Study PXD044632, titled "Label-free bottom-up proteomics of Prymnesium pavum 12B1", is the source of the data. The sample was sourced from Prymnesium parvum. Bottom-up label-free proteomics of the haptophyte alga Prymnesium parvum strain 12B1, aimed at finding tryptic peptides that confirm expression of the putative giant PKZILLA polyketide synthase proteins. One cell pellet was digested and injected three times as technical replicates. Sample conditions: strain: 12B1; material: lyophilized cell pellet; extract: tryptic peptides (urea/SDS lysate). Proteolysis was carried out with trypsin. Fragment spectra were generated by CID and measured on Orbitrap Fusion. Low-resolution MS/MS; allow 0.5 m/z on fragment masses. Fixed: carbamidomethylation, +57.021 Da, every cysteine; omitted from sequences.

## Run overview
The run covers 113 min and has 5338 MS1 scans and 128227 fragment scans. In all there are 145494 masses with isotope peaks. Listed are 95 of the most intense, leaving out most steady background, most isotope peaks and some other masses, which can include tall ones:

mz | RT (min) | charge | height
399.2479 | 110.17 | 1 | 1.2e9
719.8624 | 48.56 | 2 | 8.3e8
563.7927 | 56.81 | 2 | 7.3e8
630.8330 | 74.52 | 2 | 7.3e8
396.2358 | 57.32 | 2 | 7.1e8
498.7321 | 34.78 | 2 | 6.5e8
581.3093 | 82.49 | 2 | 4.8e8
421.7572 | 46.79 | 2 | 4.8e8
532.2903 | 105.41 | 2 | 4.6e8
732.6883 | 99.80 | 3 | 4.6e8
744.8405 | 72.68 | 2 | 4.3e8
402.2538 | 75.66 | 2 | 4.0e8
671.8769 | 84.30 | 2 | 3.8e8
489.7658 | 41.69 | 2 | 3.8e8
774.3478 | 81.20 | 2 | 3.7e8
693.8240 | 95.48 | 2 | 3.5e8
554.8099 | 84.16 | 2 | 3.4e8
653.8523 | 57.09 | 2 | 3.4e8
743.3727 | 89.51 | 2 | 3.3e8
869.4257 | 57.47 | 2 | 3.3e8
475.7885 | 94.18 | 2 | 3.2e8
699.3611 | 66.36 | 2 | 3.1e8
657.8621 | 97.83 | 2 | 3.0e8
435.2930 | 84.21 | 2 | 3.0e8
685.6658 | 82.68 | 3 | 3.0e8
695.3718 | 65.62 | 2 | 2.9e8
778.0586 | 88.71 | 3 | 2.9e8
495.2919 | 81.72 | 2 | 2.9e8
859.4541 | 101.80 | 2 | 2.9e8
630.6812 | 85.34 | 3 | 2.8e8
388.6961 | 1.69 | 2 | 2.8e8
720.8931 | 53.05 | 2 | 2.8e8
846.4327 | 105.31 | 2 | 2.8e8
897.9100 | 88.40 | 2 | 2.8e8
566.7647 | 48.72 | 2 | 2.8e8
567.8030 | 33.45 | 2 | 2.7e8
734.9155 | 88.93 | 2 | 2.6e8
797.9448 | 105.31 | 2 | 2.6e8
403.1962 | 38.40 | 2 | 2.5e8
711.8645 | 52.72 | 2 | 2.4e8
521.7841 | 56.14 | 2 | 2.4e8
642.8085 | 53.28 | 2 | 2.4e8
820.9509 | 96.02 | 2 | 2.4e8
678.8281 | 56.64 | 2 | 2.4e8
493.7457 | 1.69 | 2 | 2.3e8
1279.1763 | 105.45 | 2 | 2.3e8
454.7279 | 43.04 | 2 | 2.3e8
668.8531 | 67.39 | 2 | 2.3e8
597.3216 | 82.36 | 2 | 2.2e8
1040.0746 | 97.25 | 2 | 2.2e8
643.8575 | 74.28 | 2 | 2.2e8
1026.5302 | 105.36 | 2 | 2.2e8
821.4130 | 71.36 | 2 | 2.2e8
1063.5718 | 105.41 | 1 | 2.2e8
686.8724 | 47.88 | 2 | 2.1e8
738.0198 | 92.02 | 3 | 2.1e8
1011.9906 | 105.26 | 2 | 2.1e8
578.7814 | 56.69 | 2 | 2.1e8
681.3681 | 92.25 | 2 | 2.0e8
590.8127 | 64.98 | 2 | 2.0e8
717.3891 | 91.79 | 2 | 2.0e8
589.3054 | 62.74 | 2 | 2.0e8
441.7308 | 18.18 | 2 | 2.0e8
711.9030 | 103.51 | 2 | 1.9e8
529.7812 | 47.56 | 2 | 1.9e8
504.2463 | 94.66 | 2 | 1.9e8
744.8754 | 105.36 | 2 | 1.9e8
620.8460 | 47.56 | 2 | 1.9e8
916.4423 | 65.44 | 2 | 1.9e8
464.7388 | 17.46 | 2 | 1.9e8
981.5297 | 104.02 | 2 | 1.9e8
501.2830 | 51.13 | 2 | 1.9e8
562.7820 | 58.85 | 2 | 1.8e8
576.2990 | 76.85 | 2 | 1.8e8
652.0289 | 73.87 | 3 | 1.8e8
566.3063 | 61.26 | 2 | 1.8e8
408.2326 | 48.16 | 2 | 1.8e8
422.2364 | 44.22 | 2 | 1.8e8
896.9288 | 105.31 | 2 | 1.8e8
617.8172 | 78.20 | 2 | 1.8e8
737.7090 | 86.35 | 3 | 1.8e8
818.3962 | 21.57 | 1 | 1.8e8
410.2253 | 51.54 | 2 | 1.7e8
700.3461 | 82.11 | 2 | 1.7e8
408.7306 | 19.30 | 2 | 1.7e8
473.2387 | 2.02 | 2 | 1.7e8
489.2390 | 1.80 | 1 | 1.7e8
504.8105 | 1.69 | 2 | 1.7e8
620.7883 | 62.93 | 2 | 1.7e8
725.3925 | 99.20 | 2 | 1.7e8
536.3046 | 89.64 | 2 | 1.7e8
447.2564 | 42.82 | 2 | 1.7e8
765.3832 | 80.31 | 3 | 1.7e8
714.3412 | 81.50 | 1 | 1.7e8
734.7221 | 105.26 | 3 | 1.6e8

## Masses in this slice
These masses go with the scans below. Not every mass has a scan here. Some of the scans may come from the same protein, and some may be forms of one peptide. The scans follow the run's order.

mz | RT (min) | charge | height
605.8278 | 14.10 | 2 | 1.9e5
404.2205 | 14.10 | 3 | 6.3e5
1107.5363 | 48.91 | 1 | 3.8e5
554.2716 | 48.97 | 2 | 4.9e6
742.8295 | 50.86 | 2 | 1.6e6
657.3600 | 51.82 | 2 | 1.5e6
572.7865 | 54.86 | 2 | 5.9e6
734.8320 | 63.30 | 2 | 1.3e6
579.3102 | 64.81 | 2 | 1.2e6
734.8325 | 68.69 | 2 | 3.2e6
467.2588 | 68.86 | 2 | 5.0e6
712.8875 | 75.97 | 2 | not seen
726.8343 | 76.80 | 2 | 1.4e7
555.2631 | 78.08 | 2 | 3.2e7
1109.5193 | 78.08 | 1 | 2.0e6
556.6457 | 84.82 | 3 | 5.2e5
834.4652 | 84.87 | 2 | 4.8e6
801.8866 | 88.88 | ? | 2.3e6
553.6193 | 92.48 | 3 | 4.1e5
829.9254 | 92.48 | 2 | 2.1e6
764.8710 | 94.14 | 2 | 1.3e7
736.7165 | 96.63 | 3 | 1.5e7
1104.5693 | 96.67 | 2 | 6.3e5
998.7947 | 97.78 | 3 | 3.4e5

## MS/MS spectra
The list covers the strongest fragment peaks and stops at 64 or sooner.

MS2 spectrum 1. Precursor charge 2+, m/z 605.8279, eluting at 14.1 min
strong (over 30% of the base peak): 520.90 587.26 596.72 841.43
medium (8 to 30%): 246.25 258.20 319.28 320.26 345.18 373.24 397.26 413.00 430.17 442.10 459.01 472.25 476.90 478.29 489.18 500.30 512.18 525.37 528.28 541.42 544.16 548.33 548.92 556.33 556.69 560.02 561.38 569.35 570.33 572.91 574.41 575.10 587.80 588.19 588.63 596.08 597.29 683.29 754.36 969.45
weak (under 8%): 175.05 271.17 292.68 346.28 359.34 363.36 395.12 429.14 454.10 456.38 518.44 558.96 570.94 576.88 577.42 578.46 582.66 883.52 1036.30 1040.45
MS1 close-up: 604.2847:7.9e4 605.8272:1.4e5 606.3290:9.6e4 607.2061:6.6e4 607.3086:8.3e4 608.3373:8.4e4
Possible sequences:
- VAAQSAINHTAK - 99%
Protein: Response regulatory domain-containing protein (AB1Y20_012536, A0AB34IJ33)
Fragment matches:
| m/z | ion |
|---|---|
| 596.72 | parent-H2O++ |
| 841.43 | y8 |
| 520.90 | y10++ |
| 319.28 | y3 |
| 683.29 | y6 |
| 500.30 | a6 |
| 570.33 | y5 |
| 754.36 | y7 |
| 969.45 | y9 |
| 556.33 | y11++ |
| 528.28 | b6 |
| 456.38 | y4 |
| 429.14 | a5 |
| 1040.45 | y10 |

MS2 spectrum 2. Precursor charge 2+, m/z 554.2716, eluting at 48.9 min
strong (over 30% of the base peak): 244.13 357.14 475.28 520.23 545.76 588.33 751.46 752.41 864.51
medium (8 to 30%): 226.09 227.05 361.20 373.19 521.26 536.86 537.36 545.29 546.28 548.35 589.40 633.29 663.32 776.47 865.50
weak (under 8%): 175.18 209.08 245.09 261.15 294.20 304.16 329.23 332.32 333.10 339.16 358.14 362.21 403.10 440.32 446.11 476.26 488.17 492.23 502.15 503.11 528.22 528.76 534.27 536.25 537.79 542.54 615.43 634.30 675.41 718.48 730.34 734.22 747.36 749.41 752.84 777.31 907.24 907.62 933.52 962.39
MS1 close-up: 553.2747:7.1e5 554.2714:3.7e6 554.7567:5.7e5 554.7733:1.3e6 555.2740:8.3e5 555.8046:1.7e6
Possible sequences:
- DQLYLNGER - 99%
Protein: T-complex protein 1 subunit alpha (AB1Y20_007329, A0AB34IV01)
Fragment matches:
| m/z | ion |
|---|---|
| 751.46 | y6 |
| 244.13 | b2 |
| 588.33 | y5 |
| 864.51 | y7 |
| 545.76 | parent-H2O++ |
| 357.14 | b3 |
| 520.23 | b4 |
| 475.28 | y4 |
| 752.41 | y6 iso1 |
| 865.50 | y7 iso1 |
| 633.29 | b5 |
| 589.40 | y5 iso1 |
| 361.20 | y3 |
| 521.26 | b4 iso1 |
| 226.09 | b2-H2O |
| 476.26 | y4 iso1 |
| 747.36 | b6 |
| 492.23 | a4 |
| 358.14 | b3 iso1 |
| 634.30 | b5 iso1 |
| 339.16 | b3-H2O |
| 502.15 | b4-H2O |
| 933.52 | b8 |
| 175.18 | y1 |
| 362.21 | y3 iso1 |
| 304.16 | y2 |
| 329.23 | a3 |
| 730.34 | b6-NH3 |
| 615.43 | b5-H2O |

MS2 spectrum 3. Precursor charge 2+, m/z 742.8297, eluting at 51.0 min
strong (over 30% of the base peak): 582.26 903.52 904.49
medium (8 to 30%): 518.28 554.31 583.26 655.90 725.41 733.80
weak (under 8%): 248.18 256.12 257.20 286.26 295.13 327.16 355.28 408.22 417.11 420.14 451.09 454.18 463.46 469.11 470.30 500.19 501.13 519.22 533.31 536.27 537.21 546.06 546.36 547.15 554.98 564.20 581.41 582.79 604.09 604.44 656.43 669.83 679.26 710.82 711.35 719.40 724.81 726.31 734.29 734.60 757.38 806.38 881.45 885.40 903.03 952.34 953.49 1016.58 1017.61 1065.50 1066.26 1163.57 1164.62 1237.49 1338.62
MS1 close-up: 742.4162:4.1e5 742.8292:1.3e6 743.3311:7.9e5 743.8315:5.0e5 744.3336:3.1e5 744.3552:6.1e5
Possible sequences:
- SSM(ox)M(ox)IPSDALGDTK - 99%
Protein: Glutathione peroxidase (AB1Y20_021876, A0AB34JJK8)
Fragment matches:
| m/z | ion |
|---|---|
| 903.52 | y9 |
| 582.26 | b5 |
| 904.49 | y9 iso1 |
| 554.31 | a5 |
| 655.90 | y12++ |
| 733.80 | parent-H2O++ |
| 469.11 | b4 |
| 564.20 | b5-H2O |
| 1163.57 | y11 |
| 1065.50 | b10 |
| 420.14 | y4 |
| 1016.58 | y10 |
| 1237.49 | b12 |
| 533.31 | y5 |
| 952.34 | b9 |
| 248.18 | y2 |
| 1017.61 | y10 iso1 |
| 1164.62 | y11 iso1 |
| 604.44 | y6 |
| 806.38 | y8 |
| 470.30 | b4 iso1 |
| 953.49 | b9 iso1 |

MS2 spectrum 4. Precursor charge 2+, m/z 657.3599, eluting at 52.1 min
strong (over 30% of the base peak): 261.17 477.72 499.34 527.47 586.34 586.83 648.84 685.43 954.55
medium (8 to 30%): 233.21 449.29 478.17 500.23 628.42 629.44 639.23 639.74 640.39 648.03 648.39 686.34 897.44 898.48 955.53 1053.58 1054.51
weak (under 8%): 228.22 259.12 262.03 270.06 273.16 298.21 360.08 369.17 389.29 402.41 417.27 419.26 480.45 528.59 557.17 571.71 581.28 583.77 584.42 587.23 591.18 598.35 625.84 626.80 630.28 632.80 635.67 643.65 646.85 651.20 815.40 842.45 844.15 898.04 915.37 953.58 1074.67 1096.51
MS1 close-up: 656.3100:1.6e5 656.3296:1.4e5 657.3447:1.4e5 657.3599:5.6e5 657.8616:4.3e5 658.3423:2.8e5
Possible sequences:
- FLVGPDGEPVKR - 99%
Protein: Glutathione peroxidase (AB1Y20_021876, A0AB34JJK8)
Fragment matches:
| m/z | ion |
|---|---|
| 527.47 | y10++ |
| 954.55 | y9 |
| 685.43 | y6 |
| 648.84 | parent-H2O++ |
| 477.72 | y9++ |
| 499.34 | y4 |
| 261.17 | b2 |
| 897.44 | y8 |
| 233.21 | a2 |
| 955.53 | y9 iso1 |
| 629.44 | b6 |
| 1053.58 | y10 |
| 449.29 | y8++ |
| 500.23 | y4 iso1 |
| 628.42 | y5 |
| 417.27 | b4 |
| 815.40 | b8 |
| 389.29 | a4 |
| 402.41 | y3 |
| 630.28 | b6 iso1 |

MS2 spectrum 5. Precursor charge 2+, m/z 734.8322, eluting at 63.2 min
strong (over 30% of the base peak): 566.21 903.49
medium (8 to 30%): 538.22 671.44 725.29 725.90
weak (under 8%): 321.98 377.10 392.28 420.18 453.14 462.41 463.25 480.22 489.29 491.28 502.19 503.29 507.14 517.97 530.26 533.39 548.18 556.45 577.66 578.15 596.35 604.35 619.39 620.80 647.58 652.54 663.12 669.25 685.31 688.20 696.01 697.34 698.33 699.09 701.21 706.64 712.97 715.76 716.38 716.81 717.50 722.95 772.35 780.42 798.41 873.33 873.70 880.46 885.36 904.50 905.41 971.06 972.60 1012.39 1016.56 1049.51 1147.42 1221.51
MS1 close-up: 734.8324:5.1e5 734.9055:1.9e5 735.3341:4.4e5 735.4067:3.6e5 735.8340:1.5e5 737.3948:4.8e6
Against scan 3, this peptide measures about 16.00 Da lighter. Shared peaks include that scan's y4, y5, y6, y9 and y10. Shifted by that mass: that scan's b4 to 453.14, b5 to 566.21, b10 to 1049.51, b12 to 1221.51.
Possible sequences:
- SSM(ox)MIPSDALGDTK - 90%
- SSMM(ox)IPSDALGDTK - 10%
Protein: Glutathione peroxidase (AB1Y20_021876, A0AB34JJK8)
Fragment matches for the leading candidate:
| m/z | ion |
|---|---|
| 903.49 | y9 |
| 566.21 | b5 |
| 725.90 | parent-H2O++ |
| 538.22 | a5 |
| 453.14 | b4 |
| 1016.56 | y10 |
| 1221.51 | b12 |
| 1049.51 | b10 |
| 904.50 | y9 iso1 |
| 548.18 | b5-H2O |
| 420.18 | y4 |
| 604.35 | y6 |
| 321.98 | b3 |
| 533.39 | y5 |

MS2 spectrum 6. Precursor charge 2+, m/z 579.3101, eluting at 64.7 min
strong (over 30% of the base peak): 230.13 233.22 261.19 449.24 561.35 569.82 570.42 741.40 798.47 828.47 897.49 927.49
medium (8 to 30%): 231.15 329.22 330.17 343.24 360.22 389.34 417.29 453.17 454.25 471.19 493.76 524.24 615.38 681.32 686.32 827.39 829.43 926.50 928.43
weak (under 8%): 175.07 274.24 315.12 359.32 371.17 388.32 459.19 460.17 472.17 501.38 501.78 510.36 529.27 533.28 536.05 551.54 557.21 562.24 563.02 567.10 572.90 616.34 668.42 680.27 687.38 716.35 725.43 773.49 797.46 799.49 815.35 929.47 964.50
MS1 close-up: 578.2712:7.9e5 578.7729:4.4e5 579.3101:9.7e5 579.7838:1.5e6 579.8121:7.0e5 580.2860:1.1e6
Compared with scan 4, the neutral mass is about 156.10 Da lighter. The peaks in common include that scan's b2, b4 and b8. Moved by the same mass, divided by the ion's charge: that scan's y4 to 343.24 (y3 here), y6 to 529.27 (y5 here), y8 to 741.40 (y7 here), y8++ to 371.17 (y7++ here), y9 to 798.47 (y8 here).
Possible sequences:
- FLVGPDGEPVK - 99%
Protein: Glutathione peroxidase (AB1Y20_021876, A0AB34JJK8)
Fragment matches:
| m/z | ion |
|---|---|
| 897.49 | y9 |
| 798.47 | y8 |
| 261.19 | b2 |
| 233.22 | a2 |
| 449.24 | y9++ |
| 570.42 | parent-H2O++ |
| 741.40 | y7 |
| 360.22 | b3 |
| 686.32 | b7 |
| 417.29 | b4 |
| 343.24 | y3 |
| 389.34 | a4 |
| 799.49 | y8 iso1 |
| 668.42 | b7-H2O |
| 687.38 | b7 iso1 |
| 529.27 | y5 |
| 815.35 | b8 |
| 371.17 | y7++ |
| 797.46 | b8-H2O |

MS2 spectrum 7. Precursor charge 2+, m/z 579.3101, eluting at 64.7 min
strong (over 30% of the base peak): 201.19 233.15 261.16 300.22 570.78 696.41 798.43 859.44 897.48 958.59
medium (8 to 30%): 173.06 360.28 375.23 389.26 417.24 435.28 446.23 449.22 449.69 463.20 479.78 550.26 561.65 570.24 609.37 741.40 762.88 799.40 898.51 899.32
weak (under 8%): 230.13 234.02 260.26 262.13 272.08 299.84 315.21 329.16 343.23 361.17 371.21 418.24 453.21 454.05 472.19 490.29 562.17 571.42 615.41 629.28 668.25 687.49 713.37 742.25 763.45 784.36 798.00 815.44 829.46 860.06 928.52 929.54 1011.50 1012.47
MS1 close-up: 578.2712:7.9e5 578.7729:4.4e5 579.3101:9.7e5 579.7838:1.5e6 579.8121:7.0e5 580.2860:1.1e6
The same precursor as scan 6 and at about the same time. Shared peaks include scan 6's b4, b8, y3, y7, y7++, y8, y9 and y9++.
Possible sequences:
- FLVGPDGEPVK - 99%
Protein: Glutathione peroxidase (AB1Y20_021876, A0AB34JJK8)
Fragment matches:
| m/z | ion |
|---|---|
| 798.43 | y8 |
| 261.16 | b2 |
| 897.48 | y9 |
| 233.15 | a2 |
| 570.78 | parent-H2O++ |
| 898.51 | y9 iso1 |
| 449.22 | y9++ |
| 799.40 | y8 iso1 |
| 741.40 | y7 |
| 360.28 | b3 |
| 417.24 | b4 |
| 389.26 | a4 |
| 343.23 | y3 |
| 742.25 | y7 iso1 |
| 629.28 | b6 |
| 472.19 | y4 |
| 361.17 | b3 iso1 |
| 418.24 | b4 iso1 |
| 1011.50 | b10 |
| 371.21 | y7++ |
| 815.44 | b8 |

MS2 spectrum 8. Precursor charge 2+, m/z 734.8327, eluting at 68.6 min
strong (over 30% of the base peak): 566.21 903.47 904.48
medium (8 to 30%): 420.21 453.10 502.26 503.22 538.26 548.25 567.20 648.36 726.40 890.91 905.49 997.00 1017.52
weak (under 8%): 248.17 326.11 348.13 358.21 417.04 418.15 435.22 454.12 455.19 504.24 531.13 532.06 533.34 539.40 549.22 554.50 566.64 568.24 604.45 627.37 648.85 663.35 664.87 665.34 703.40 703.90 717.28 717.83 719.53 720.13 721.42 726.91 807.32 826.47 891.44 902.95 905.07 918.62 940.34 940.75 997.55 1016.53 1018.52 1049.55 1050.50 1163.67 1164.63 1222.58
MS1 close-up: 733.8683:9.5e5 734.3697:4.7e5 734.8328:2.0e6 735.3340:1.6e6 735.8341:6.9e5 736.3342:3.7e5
The same precursor as scan 5, but 5 min later. A modification may sit on another residue here, which would move the fragments between the two sites. The peaks in common include scan 5's b4, b5, b10, y4, y5, y6, y9 and y10.
Possible sequences:
- SSMM(ox)IPSDALGDTK - 85%
- SSM(ox)MIPSDALGDTK - 10%
Protein: Glutathione peroxidase (AB1Y20_021876, A0AB34JJK8)
Fragment matches for the leading candidate:
| m/z | ion |
|---|---|
| 903.47 | y9 |
| 566.21 | b5 |
| 453.10 | b4 |
| 548.25 | b5-H2O |
| 538.26 | a5 |
| 420.21 | y4 |
| 1016.53 | y10 |
| 533.34 | y5 |
| 435.22 | b4-H2O |
| 248.17 | y2 |
| 604.45 | y6 |
| 663.35 | b6 |
| 1163.67 | y11 |
| 1049.55 | b10 |

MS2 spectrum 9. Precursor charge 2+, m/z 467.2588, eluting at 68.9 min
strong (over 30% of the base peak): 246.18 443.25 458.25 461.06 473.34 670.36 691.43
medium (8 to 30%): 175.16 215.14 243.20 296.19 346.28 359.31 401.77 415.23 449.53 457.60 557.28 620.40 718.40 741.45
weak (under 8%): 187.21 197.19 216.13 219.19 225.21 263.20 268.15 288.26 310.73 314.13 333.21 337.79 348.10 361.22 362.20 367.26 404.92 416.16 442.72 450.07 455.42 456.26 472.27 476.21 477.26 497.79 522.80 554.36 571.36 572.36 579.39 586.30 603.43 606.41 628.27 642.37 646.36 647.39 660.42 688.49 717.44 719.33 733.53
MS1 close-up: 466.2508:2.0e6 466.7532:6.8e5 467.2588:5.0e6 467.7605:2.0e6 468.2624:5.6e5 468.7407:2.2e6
Possible sequences:
- EIAFNIAR - 98%
Protein: T-complex protein 1 subunit alpha (AB1Y20_007329, A0AB34IV01)
Fragment matches:
| m/z | ion |
|---|---|
| 458.25 | parent-H2O++ |
| 473.34 | y4 |
| 443.25 | b4-H2O |
| 246.18 | y2 |
| 691.43 | y6 |
| 670.36 | b6-H2O |
| 359.31 | y3 |
| 620.40 | y5 |
| 346.28 | y6++ |
| 215.14 | a2 |
| 296.19 | b3-H2O |
| 175.16 | y1 |
| 557.28 | b5-H2O |
| 243.20 | b2 |
| 741.45 | b7-H2O |
| 456.26 | y4-NH3 |
| 225.21 | b2-H2O |
| 660.42 | a6 |
| 314.13 | b3 |
| 688.49 | b6 |

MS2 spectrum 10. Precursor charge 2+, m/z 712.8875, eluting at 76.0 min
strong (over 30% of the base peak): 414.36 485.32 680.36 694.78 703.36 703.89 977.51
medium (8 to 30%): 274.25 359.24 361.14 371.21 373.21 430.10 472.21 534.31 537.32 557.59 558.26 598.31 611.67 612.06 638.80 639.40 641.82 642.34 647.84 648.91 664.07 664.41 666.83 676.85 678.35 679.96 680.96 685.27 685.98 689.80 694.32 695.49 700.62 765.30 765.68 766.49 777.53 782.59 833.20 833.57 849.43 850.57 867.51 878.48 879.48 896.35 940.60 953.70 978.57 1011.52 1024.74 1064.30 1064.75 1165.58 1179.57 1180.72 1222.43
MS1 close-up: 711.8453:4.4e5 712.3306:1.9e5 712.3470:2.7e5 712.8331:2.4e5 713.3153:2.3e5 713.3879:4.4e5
Possible sequences:
- DGDIAGGGALIAPVAK - 90%
Protein: Hydroxyproline O-arabinosyltransferase-like domain-containing protein (AB1Y20_010552, A0AB34IQ22)
Fragment matches:
| m/z | ion |
|---|---|
| 703.89 | parent-H2O++ |
| 414.36 | y4 |
| 485.32 | y5 |
| 953.70 | y11 |
| 1011.52 | b12 |
| 373.21 | a4 |
| 940.60 | b11 |
| 472.21 | b5 |
| 1024.74 | y12 |
| 558.26 | a7 |
| 598.31 | y6 |
| 782.59 | y8 |

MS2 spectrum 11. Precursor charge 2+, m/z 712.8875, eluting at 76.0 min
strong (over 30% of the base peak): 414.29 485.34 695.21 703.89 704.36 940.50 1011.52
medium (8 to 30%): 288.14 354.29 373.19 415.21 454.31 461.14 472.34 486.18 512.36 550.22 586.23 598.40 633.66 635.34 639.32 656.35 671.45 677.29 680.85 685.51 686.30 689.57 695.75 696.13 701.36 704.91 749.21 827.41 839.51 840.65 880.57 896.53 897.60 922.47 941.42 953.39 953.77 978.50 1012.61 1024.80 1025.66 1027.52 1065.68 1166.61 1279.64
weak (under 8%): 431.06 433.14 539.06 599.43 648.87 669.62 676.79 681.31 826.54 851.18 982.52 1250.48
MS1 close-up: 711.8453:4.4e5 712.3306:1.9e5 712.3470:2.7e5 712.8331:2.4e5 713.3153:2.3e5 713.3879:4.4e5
The same precursor as scan 10 and at about the same time. Shared peaks include scan 10's b5, b11, b12, y4, y5 and y6.
Possible sequences:
- DGDIAGGGALIAPVAK - 99%
Protein: Hydroxyproline O-arabinosyltransferase-like domain-containing protein (AB1Y20_010552, A0AB34IQ22)
Fragment matches:
| m/z | ion |
|---|---|
| 414.29 | y4 |
| 485.34 | y5 |
| 1011.52 | b12 |
| 703.89 | parent-H2O++ |
| 940.50 | b11 |
| 896.53 | y10 |
| 827.41 | b10 |
| 922.47 | b11-H2O |
| 598.40 | y6 |
| 941.42 | b11 iso1 |
| 472.34 | b5 |
| 486.18 | y5 iso1 |
| 1012.61 | b12 iso1 |
| 839.51 | y9 |
| 373.19 | a4 |
| 454.31 | b5-H2O |
| 415.21 | y4 iso1 |
| 586.23 | b7 |
| 288.14 | b3 |
| 840.65 | y9 iso1 |
| 897.60 | y10 iso1 |
| 599.43 | y6 iso1 |

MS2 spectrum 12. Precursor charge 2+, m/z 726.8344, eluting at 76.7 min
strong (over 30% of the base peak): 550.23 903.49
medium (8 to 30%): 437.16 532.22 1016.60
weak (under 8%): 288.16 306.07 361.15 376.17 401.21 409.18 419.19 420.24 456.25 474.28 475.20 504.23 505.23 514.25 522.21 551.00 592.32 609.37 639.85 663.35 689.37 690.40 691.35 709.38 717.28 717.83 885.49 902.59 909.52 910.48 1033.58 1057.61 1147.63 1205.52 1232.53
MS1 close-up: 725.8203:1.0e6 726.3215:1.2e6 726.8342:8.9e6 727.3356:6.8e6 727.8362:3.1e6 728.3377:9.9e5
Relative to scan 5, this peptide measures about 16.00 Da lighter. Recurring here: scan 5's y9 and y10. Shifted by that mass: that scan's b3 to 306.07, b4 to 437.16, b5 to 550.23, b12 to 1205.52.
Possible sequences:
- SSMMIPSDALGDTK - 90%
Protein: Glutathione peroxidase (AB1Y20_021876, A0AB34JJK8)
Fragment matches:
| m/z | ion |
|---|---|
| 903.49 | y9 |
| 550.23 | b5 |
| 437.16 | b4 |
| 532.22 | b5-H2O |
| 1016.60 | y10 |
| 522.21 | a5 |
| 717.83 | parent-H2O++ |
| 419.19 | b4-H2O |
| 1147.63 | y11 |
| 306.07 | b3 |
| 288.16 | b3-H2O |
| 639.85 | y12++ |
| 1205.52 | b12 |

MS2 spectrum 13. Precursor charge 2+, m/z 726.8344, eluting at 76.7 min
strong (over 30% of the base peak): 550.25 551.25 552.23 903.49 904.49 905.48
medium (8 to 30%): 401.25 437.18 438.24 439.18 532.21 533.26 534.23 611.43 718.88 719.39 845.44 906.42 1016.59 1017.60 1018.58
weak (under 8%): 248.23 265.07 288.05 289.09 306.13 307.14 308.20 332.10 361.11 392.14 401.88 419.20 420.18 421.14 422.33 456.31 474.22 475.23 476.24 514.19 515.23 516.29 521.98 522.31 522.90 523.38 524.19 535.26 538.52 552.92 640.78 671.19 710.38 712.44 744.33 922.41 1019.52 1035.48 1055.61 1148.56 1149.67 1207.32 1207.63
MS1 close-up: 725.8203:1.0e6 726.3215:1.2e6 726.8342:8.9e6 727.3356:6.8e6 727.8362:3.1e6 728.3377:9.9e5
Same precursor as scan 12 and at about the same time. Recurring here: that scan's b3, b4, b5, y9 and y10.
Possible sequences:
- SSMMIPSDALGDTK - 99%
Protein: Glutathione peroxidase (AB1Y20_021876, A0AB34JJK8)
Fragment matches:
| m/z | ion |
|---|---|
| 903.49 | y9 |
| 550.25 | b5 |
| 719.39 | y7 |
| 533.26 | y5 |
| 437.18 | b4 |
| 532.21 | b5-H2O |
| 1016.59 | y10 |
| 522.31 | a5 |
| 288.05 | b3-H2O |
| 419.20 | b4-H2O |
| 515.23 | y5-H2O |
| 306.13 | b3 |
| 248.23 | y2 |

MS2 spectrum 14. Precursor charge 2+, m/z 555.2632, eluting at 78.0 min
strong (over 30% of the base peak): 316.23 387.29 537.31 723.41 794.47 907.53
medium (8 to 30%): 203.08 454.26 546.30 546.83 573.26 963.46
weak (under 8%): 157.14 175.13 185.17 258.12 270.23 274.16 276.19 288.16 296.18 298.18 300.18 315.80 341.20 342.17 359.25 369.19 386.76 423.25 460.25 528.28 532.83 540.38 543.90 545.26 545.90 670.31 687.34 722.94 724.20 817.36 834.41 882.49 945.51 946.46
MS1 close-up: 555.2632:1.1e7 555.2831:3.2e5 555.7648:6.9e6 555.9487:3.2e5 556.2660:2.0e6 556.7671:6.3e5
Possible sequences:
- SDIAWNFEK - 99%
Protein: Glutathione peroxidase (AB1Y20_021876, A0AB34JJK8)
Fragment matches:
| m/z | ion |
|---|---|
| 794.47 | y6 |
| 723.41 | y5 |
| 537.31 | y4 |
| 316.23 | b3 |
| 387.29 | b4 |
| 907.53 | y7 |
| 454.26 | y7++ |
| 573.26 | b5 |
| 546.30 | parent-H2O++ |
| 963.46 | b8 |
| 203.08 | b2 |
| 423.25 | y3 |
| 369.19 | b4-H2O |
| 359.25 | a4 |
| 545.26 | a5 |
| 687.34 | b6 |
| 288.16 | a3 |
| 276.19 | y2 |
| 834.41 | b7 |
| 946.46 | b8-NH3 |
| 175.13 | a2 |

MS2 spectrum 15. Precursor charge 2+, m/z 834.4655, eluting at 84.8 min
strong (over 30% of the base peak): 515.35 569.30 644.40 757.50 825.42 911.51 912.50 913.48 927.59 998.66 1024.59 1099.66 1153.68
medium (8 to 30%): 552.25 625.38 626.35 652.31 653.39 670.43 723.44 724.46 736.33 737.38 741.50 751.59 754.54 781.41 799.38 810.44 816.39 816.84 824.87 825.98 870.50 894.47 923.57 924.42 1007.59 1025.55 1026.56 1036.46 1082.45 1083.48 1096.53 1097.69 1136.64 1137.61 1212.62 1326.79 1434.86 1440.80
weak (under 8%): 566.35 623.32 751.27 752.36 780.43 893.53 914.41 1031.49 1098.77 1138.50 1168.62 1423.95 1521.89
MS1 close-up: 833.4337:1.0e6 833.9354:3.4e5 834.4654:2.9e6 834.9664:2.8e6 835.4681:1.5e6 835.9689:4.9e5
Possible sequences:
- VQNNLTAGIIEPALSK - 99%
Protein: T-complex protein 1 subunit alpha (AB1Y20_007329, A0AB34IV01)
Fragment matches:
| m/z | ion |
|---|---|
| 515.35 | y5 |
| 927.59 | y9 |
| 1099.66 | y11 |
| 757.50 | y7 |
| 998.66 | y10 |
| 644.40 | y6 |
| 825.42 | parent-H2O++ |
| 911.51 | b9 |
| 1153.68 | b11 |
| 1024.59 | b10 |
| 569.30 | b5 |
| 1440.80 | y14 |
| 870.50 | y8 |
| 724.46 | b7-NH3 |
| 552.25 | b5-NH3 |
| 1434.86 | b14 |
| 741.50 | b7 |
| 894.47 | b9-NH3 |
| 1025.55 | b10 iso1 |
| 1212.62 | y12 |
| 1136.64 | b11-NH3 |
| 670.43 | b6 |
| 652.31 | b6-H2O |
| 1326.79 | y13 |
| 626.35 | y6-H2O |
| 723.44 | b7-H2O |
| 1007.59 | b10-NH3 |
| 781.41 | b8-NH3 |
| 893.53 | b9-H2O |
| 1521.89 | b15 |
| 780.43 | b8-H2O |
| 1423.95 | y14-NH3 |

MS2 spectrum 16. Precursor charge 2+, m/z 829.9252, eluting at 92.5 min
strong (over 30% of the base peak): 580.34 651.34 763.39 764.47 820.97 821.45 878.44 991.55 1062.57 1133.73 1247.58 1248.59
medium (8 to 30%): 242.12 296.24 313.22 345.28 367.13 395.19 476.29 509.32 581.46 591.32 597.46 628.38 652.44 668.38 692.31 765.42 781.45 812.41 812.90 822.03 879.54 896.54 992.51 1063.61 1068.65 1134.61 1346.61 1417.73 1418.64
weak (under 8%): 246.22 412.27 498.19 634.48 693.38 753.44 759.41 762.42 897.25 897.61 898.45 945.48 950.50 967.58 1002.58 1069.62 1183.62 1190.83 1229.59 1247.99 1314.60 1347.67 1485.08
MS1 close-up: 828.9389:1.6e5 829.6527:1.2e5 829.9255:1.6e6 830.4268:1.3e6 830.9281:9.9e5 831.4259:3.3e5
Possible sequences:
- QLAVNAALDATDMVAR - 99%
Protein: T-complex protein 1 subunit alpha (AB1Y20_007329, A0AB34IV01)
Fragment matches:
| m/z | ion |
|---|---|
| 878.44 | y8 |
| 820.97 | parent-H2O++ |
| 580.34 | b6-NH3 |
| 1062.57 | y10 |
| 991.55 | y9 |
| 1247.58 | y12 |
| 651.34 | b7-NH3 |
| 764.47 | b8-NH3 |
| 763.39 | y7 |
| 1133.73 | y11 |
| 1063.61 | y10 iso1 |
| 879.54 | y8 iso1 |
| 591.32 | y5 |
| 896.54 | b9 |
| 1417.73 | y14 |
| 992.51 | y9 iso1 |
| 1346.61 | y13 |
| 692.31 | y6 |
| 781.45 | b8 |
| 313.22 | b3 |
| 476.29 | y4 |
| 581.46 | b6-NH3 iso1 |
| 509.32 | b5-NH3 |
| 1418.64 | y14 iso1 |
| 345.28 | y3 |
| 668.38 | b7 |
| 1134.61 | y11 iso1 |
| 597.46 | b6 |
| 395.19 | b4-NH3 |
| 765.42 | b8-NH3 iso1 |
| 652.44 | b7-NH3 iso1 |
| 242.12 | b2 |
| 296.24 | b3-NH3 |
| 1068.65 | b11 |
| 753.44 | a8 |
| 412.27 | b4 |
| 950.50 | b10-NH3 |
| 1314.60 | b13 |
| 967.58 | b10 |
| 693.38 | y6 iso1 |
| 1347.67 | y13 iso1 |
| 1183.62 | b12 |
| 246.22 | y2 |
| 1229.59 | y12-H2O |
| 1069.62 | b11 iso1 |
| 498.19 | a5 |

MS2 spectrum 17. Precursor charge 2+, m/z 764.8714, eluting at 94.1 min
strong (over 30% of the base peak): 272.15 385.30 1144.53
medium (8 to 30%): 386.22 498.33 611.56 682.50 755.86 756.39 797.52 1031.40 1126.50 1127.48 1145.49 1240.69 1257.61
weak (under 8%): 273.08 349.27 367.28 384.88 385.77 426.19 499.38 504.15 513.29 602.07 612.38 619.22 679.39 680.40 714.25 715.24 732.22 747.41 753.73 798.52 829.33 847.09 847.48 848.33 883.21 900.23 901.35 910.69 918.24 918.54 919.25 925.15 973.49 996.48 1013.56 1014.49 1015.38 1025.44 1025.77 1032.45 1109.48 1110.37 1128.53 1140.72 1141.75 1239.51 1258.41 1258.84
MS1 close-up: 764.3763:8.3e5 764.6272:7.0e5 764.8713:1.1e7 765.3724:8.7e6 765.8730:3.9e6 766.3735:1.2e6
Possible sequences:
- GNGCDDIDALILPR - 99%
Protein: Glutathione peroxidase (AB1Y20_021876, A0AB34JJK8)
Fragment matches:
| m/z | ion |
|---|---|
| 385.30 | y3 |
| 1144.53 | b11 |
| 272.15 | y2 |
| 498.33 | y4 |
| 1127.48 | b11-NH3 |
| 797.52 | y7 |
| 1145.49 | b11 iso1 |
| 1257.61 | b12 |
| 1126.50 | b11-H2O |
| 755.86 | parent-H2O++ |
| 1240.69 | b12-NH3 |
| 1031.40 | b10 |
| 611.56 | y5 |
| 682.50 | y6 |
| 798.52 | y7 iso1 |
| 1128.53 | b11-NH3 iso1 |
| 1239.51 | b12-H2O |
| 910.69 | y8 |
| 1140.72 | y10 |
| 499.38 | y4 iso1 |
| 1014.49 | b10-NH3 |
| 715.24 | b7-NH3 |
| 679.39 | y12++ |
| 732.22 | b7 |
| 612.38 | y5 iso1 |
| 513.29 | y9++ |
| 918.24 | b9 |
| 901.35 | b9-NH3 |
| 1032.45 | b10 iso1 |
| 714.25 | b7-H2O |
| 619.22 | b6 |
| 1141.75 | y10 iso1 |
| 829.33 | b8-H2O |
| 367.28 | y3-H2O |
| 1025.77 | y9 |
| 504.15 | b5 |

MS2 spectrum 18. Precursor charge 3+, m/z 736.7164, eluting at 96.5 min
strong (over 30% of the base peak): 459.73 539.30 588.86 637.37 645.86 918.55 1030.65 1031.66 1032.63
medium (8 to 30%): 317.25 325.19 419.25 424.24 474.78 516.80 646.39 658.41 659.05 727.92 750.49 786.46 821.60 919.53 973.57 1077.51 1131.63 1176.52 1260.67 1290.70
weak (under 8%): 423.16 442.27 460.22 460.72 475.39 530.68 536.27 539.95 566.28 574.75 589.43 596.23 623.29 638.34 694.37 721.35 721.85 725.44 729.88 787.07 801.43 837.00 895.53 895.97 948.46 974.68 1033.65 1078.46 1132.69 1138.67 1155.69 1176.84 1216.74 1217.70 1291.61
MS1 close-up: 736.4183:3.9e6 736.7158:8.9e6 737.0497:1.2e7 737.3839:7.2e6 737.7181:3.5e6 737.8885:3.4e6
Possible sequences:
- YVRPGNNFEVNPAITLFEK - 99%
Protein: Glutathione peroxidase (AB1Y20_021876, A0AB34JJK8)
Fragment matches:
| m/z | ion |
|---|---|
| 918.55 | y8 |
| 645.86 | b11++ |
| 1032.63 | y9 |
| 588.86 | b10++ |
| 637.37 | y5 |
| 459.73 | y8++ |
| 539.30 | b9++ |
| 1131.63 | y10 |
| 1077.51 | b9 |
| 919.53 | y8 iso1 |
| 516.80 | y9++ |
| 419.25 | b3 |
| 750.49 | y6 |
| 786.46 | b14++ |
| 1260.67 | y11 |
| 1290.70 | b11 |
| 821.60 | y7 |
| 973.57 | y17++ |
| 474.78 | b8++ |
| 1176.52 | b10 |
| 1033.65 | y9 iso1 |
| 948.46 | b8 |
| 895.53 | y16++ |
| 536.27 | y4 |
| 566.28 | y10++ |
| 801.43 | b7 |
| 1132.69 | y10 iso1 |
| 837.00 | b15++ |
| 729.88 | b13++ |
| 638.34 | y5 iso1 |
| 1291.61 | b11 iso1 |
| 423.16 | y3 |
| 694.37 | b12++ |
| 1078.46 | b9 iso1 |

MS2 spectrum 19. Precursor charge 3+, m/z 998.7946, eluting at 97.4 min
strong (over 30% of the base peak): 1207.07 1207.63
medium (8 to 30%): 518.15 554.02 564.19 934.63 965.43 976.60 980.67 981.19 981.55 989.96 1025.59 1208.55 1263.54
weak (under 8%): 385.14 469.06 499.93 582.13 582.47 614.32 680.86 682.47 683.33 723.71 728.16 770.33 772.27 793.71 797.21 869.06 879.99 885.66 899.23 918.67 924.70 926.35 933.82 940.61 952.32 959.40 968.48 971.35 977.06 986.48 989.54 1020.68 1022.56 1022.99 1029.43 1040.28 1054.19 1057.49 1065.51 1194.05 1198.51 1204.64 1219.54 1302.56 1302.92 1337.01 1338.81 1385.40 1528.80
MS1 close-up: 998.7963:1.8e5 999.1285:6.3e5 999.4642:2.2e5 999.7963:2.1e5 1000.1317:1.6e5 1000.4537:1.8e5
Against scan 3, the neutral mass is about 1509.72 Da heavier. Shared peaks include that scan's b4, b5, b9 and b10.
Possible sequences:
- SSM(ox)M(ox)IPSDALGDTKGNGCDDIDALILPR - 90%
Protein: Glutathione peroxidase (AB1Y20_021876, A0AB34JJK8)
Fragment matches:
| m/z | ion |
|---|---|
| 1207.07 | y23++ |
| 1263.54 | y24++ |
| 564.19 | b5-H2O |
| 965.43 | y18++ |
| 976.60 | b19-H2O++ |
| 1025.59 | y9 |
| 385.14 | y3 |
| 1528.80 | y14 |
| 582.13 | b5 |
| 952.32 | b9 |
| 469.06 | b4 |
| 1057.49 | y20++ |
| 682.47 | y6 |
| 1219.54 | b12-H2O |
| 1065.51 | b10 |

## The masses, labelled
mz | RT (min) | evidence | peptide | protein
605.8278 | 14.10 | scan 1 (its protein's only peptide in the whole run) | VAAQSAINHTAK | Response regulatory domain-containing protein (A0AB34IJ33) (rests on one peptide)
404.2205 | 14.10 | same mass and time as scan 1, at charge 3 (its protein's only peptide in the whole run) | VAAQSAINHTAK | Response regulatory domain-containing protein (A0AB34IJ33) (rests on one peptide)
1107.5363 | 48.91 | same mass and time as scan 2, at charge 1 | DQLYLNGER | T-complex protein 1 subunit alpha (A0AB34IV01)
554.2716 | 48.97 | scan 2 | DQLYLNGER | T-complex protein 1 subunit alpha (A0AB34IV01)
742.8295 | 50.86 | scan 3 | SSM(ox)M(ox)IPSDALGDTK | Glutathione peroxidase (A0AB34JJK8)
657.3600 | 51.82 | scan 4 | FLVGPDGEPVKR | Glutathione peroxidase (A0AB34JJK8)
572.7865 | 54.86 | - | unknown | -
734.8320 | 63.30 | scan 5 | SSM(ox)MIPSDALGDTK (site uncertain) | Glutathione peroxidase (A0AB34JJK8)
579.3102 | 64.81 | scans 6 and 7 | FLVGPDGEPVK | Glutathione peroxidase (A0AB34JJK8)
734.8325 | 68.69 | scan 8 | SSMM(ox)IPSDALGDTK (site uncertain) | Glutathione peroxidase (A0AB34JJK8)
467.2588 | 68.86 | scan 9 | EIAFNIAR | T-complex protein 1 subunit alpha (A0AB34IV01)
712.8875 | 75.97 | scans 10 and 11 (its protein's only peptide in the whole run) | DGDIAGGGALIAPVAK | Hydroxyproline O-arabinosyltransferase-like domain-containing protein (A0AB34IQ22) (rests on one peptide)
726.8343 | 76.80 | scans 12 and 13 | SSMMIPSDALGDTK | Glutathione peroxidase (A0AB34JJK8)
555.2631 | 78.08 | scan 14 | SDIAWNFEK | Glutathione peroxidase (A0AB34JJK8)
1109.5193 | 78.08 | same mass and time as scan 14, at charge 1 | SDIAWNFEK | Glutathione peroxidase (A0AB34JJK8)
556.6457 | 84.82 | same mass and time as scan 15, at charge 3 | VQNNLTAGIIEPALSK | T-complex protein 1 subunit alpha (A0AB34IV01)
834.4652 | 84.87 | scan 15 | VQNNLTAGIIEPALSK | T-complex protein 1 subunit alpha (A0AB34IV01)
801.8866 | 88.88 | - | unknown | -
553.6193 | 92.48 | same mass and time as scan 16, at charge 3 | QLAVNAALDATDMVAR | T-complex protein 1 subunit alpha (A0AB34IV01)
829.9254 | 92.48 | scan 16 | QLAVNAALDATDMVAR | T-complex protein 1 subunit alpha (A0AB34IV01)
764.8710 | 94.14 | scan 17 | GNGCDDIDALILPR | Glutathione peroxidase (A0AB34JJK8)
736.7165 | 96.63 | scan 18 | YVRPGNNFEVNPAITLFEK | Glutathione peroxidase (A0AB34JJK8)
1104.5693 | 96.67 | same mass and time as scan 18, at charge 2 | YVRPGNNFEVNPAITLFEK | Glutathione peroxidase (A0AB34JJK8)
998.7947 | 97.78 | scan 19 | SSM(ox)M(ox)IPSDALGDTKGNGCDDIDALILPR | Glutathione peroxidase (A0AB34JJK8)

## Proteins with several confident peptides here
- Scans 2, 9, 15 and 16: 4 peptides of T-complex protein 1 subunit alpha (AB1Y20_007329, A0AB34IV01). These scans cover residues 6-14, 149-156, 455-470 and 499-514 of its 548 residues.
- Scans 3, 4, 5, 6, 7, 8, 12, 13, 14, 17, 18 and 19: 7 peptides of Glutathione peroxidase (AB1Y20_021876, A0AB34JJK8). These scans cover residues 39-57, 74-101 and 118-138 of its 156 residues.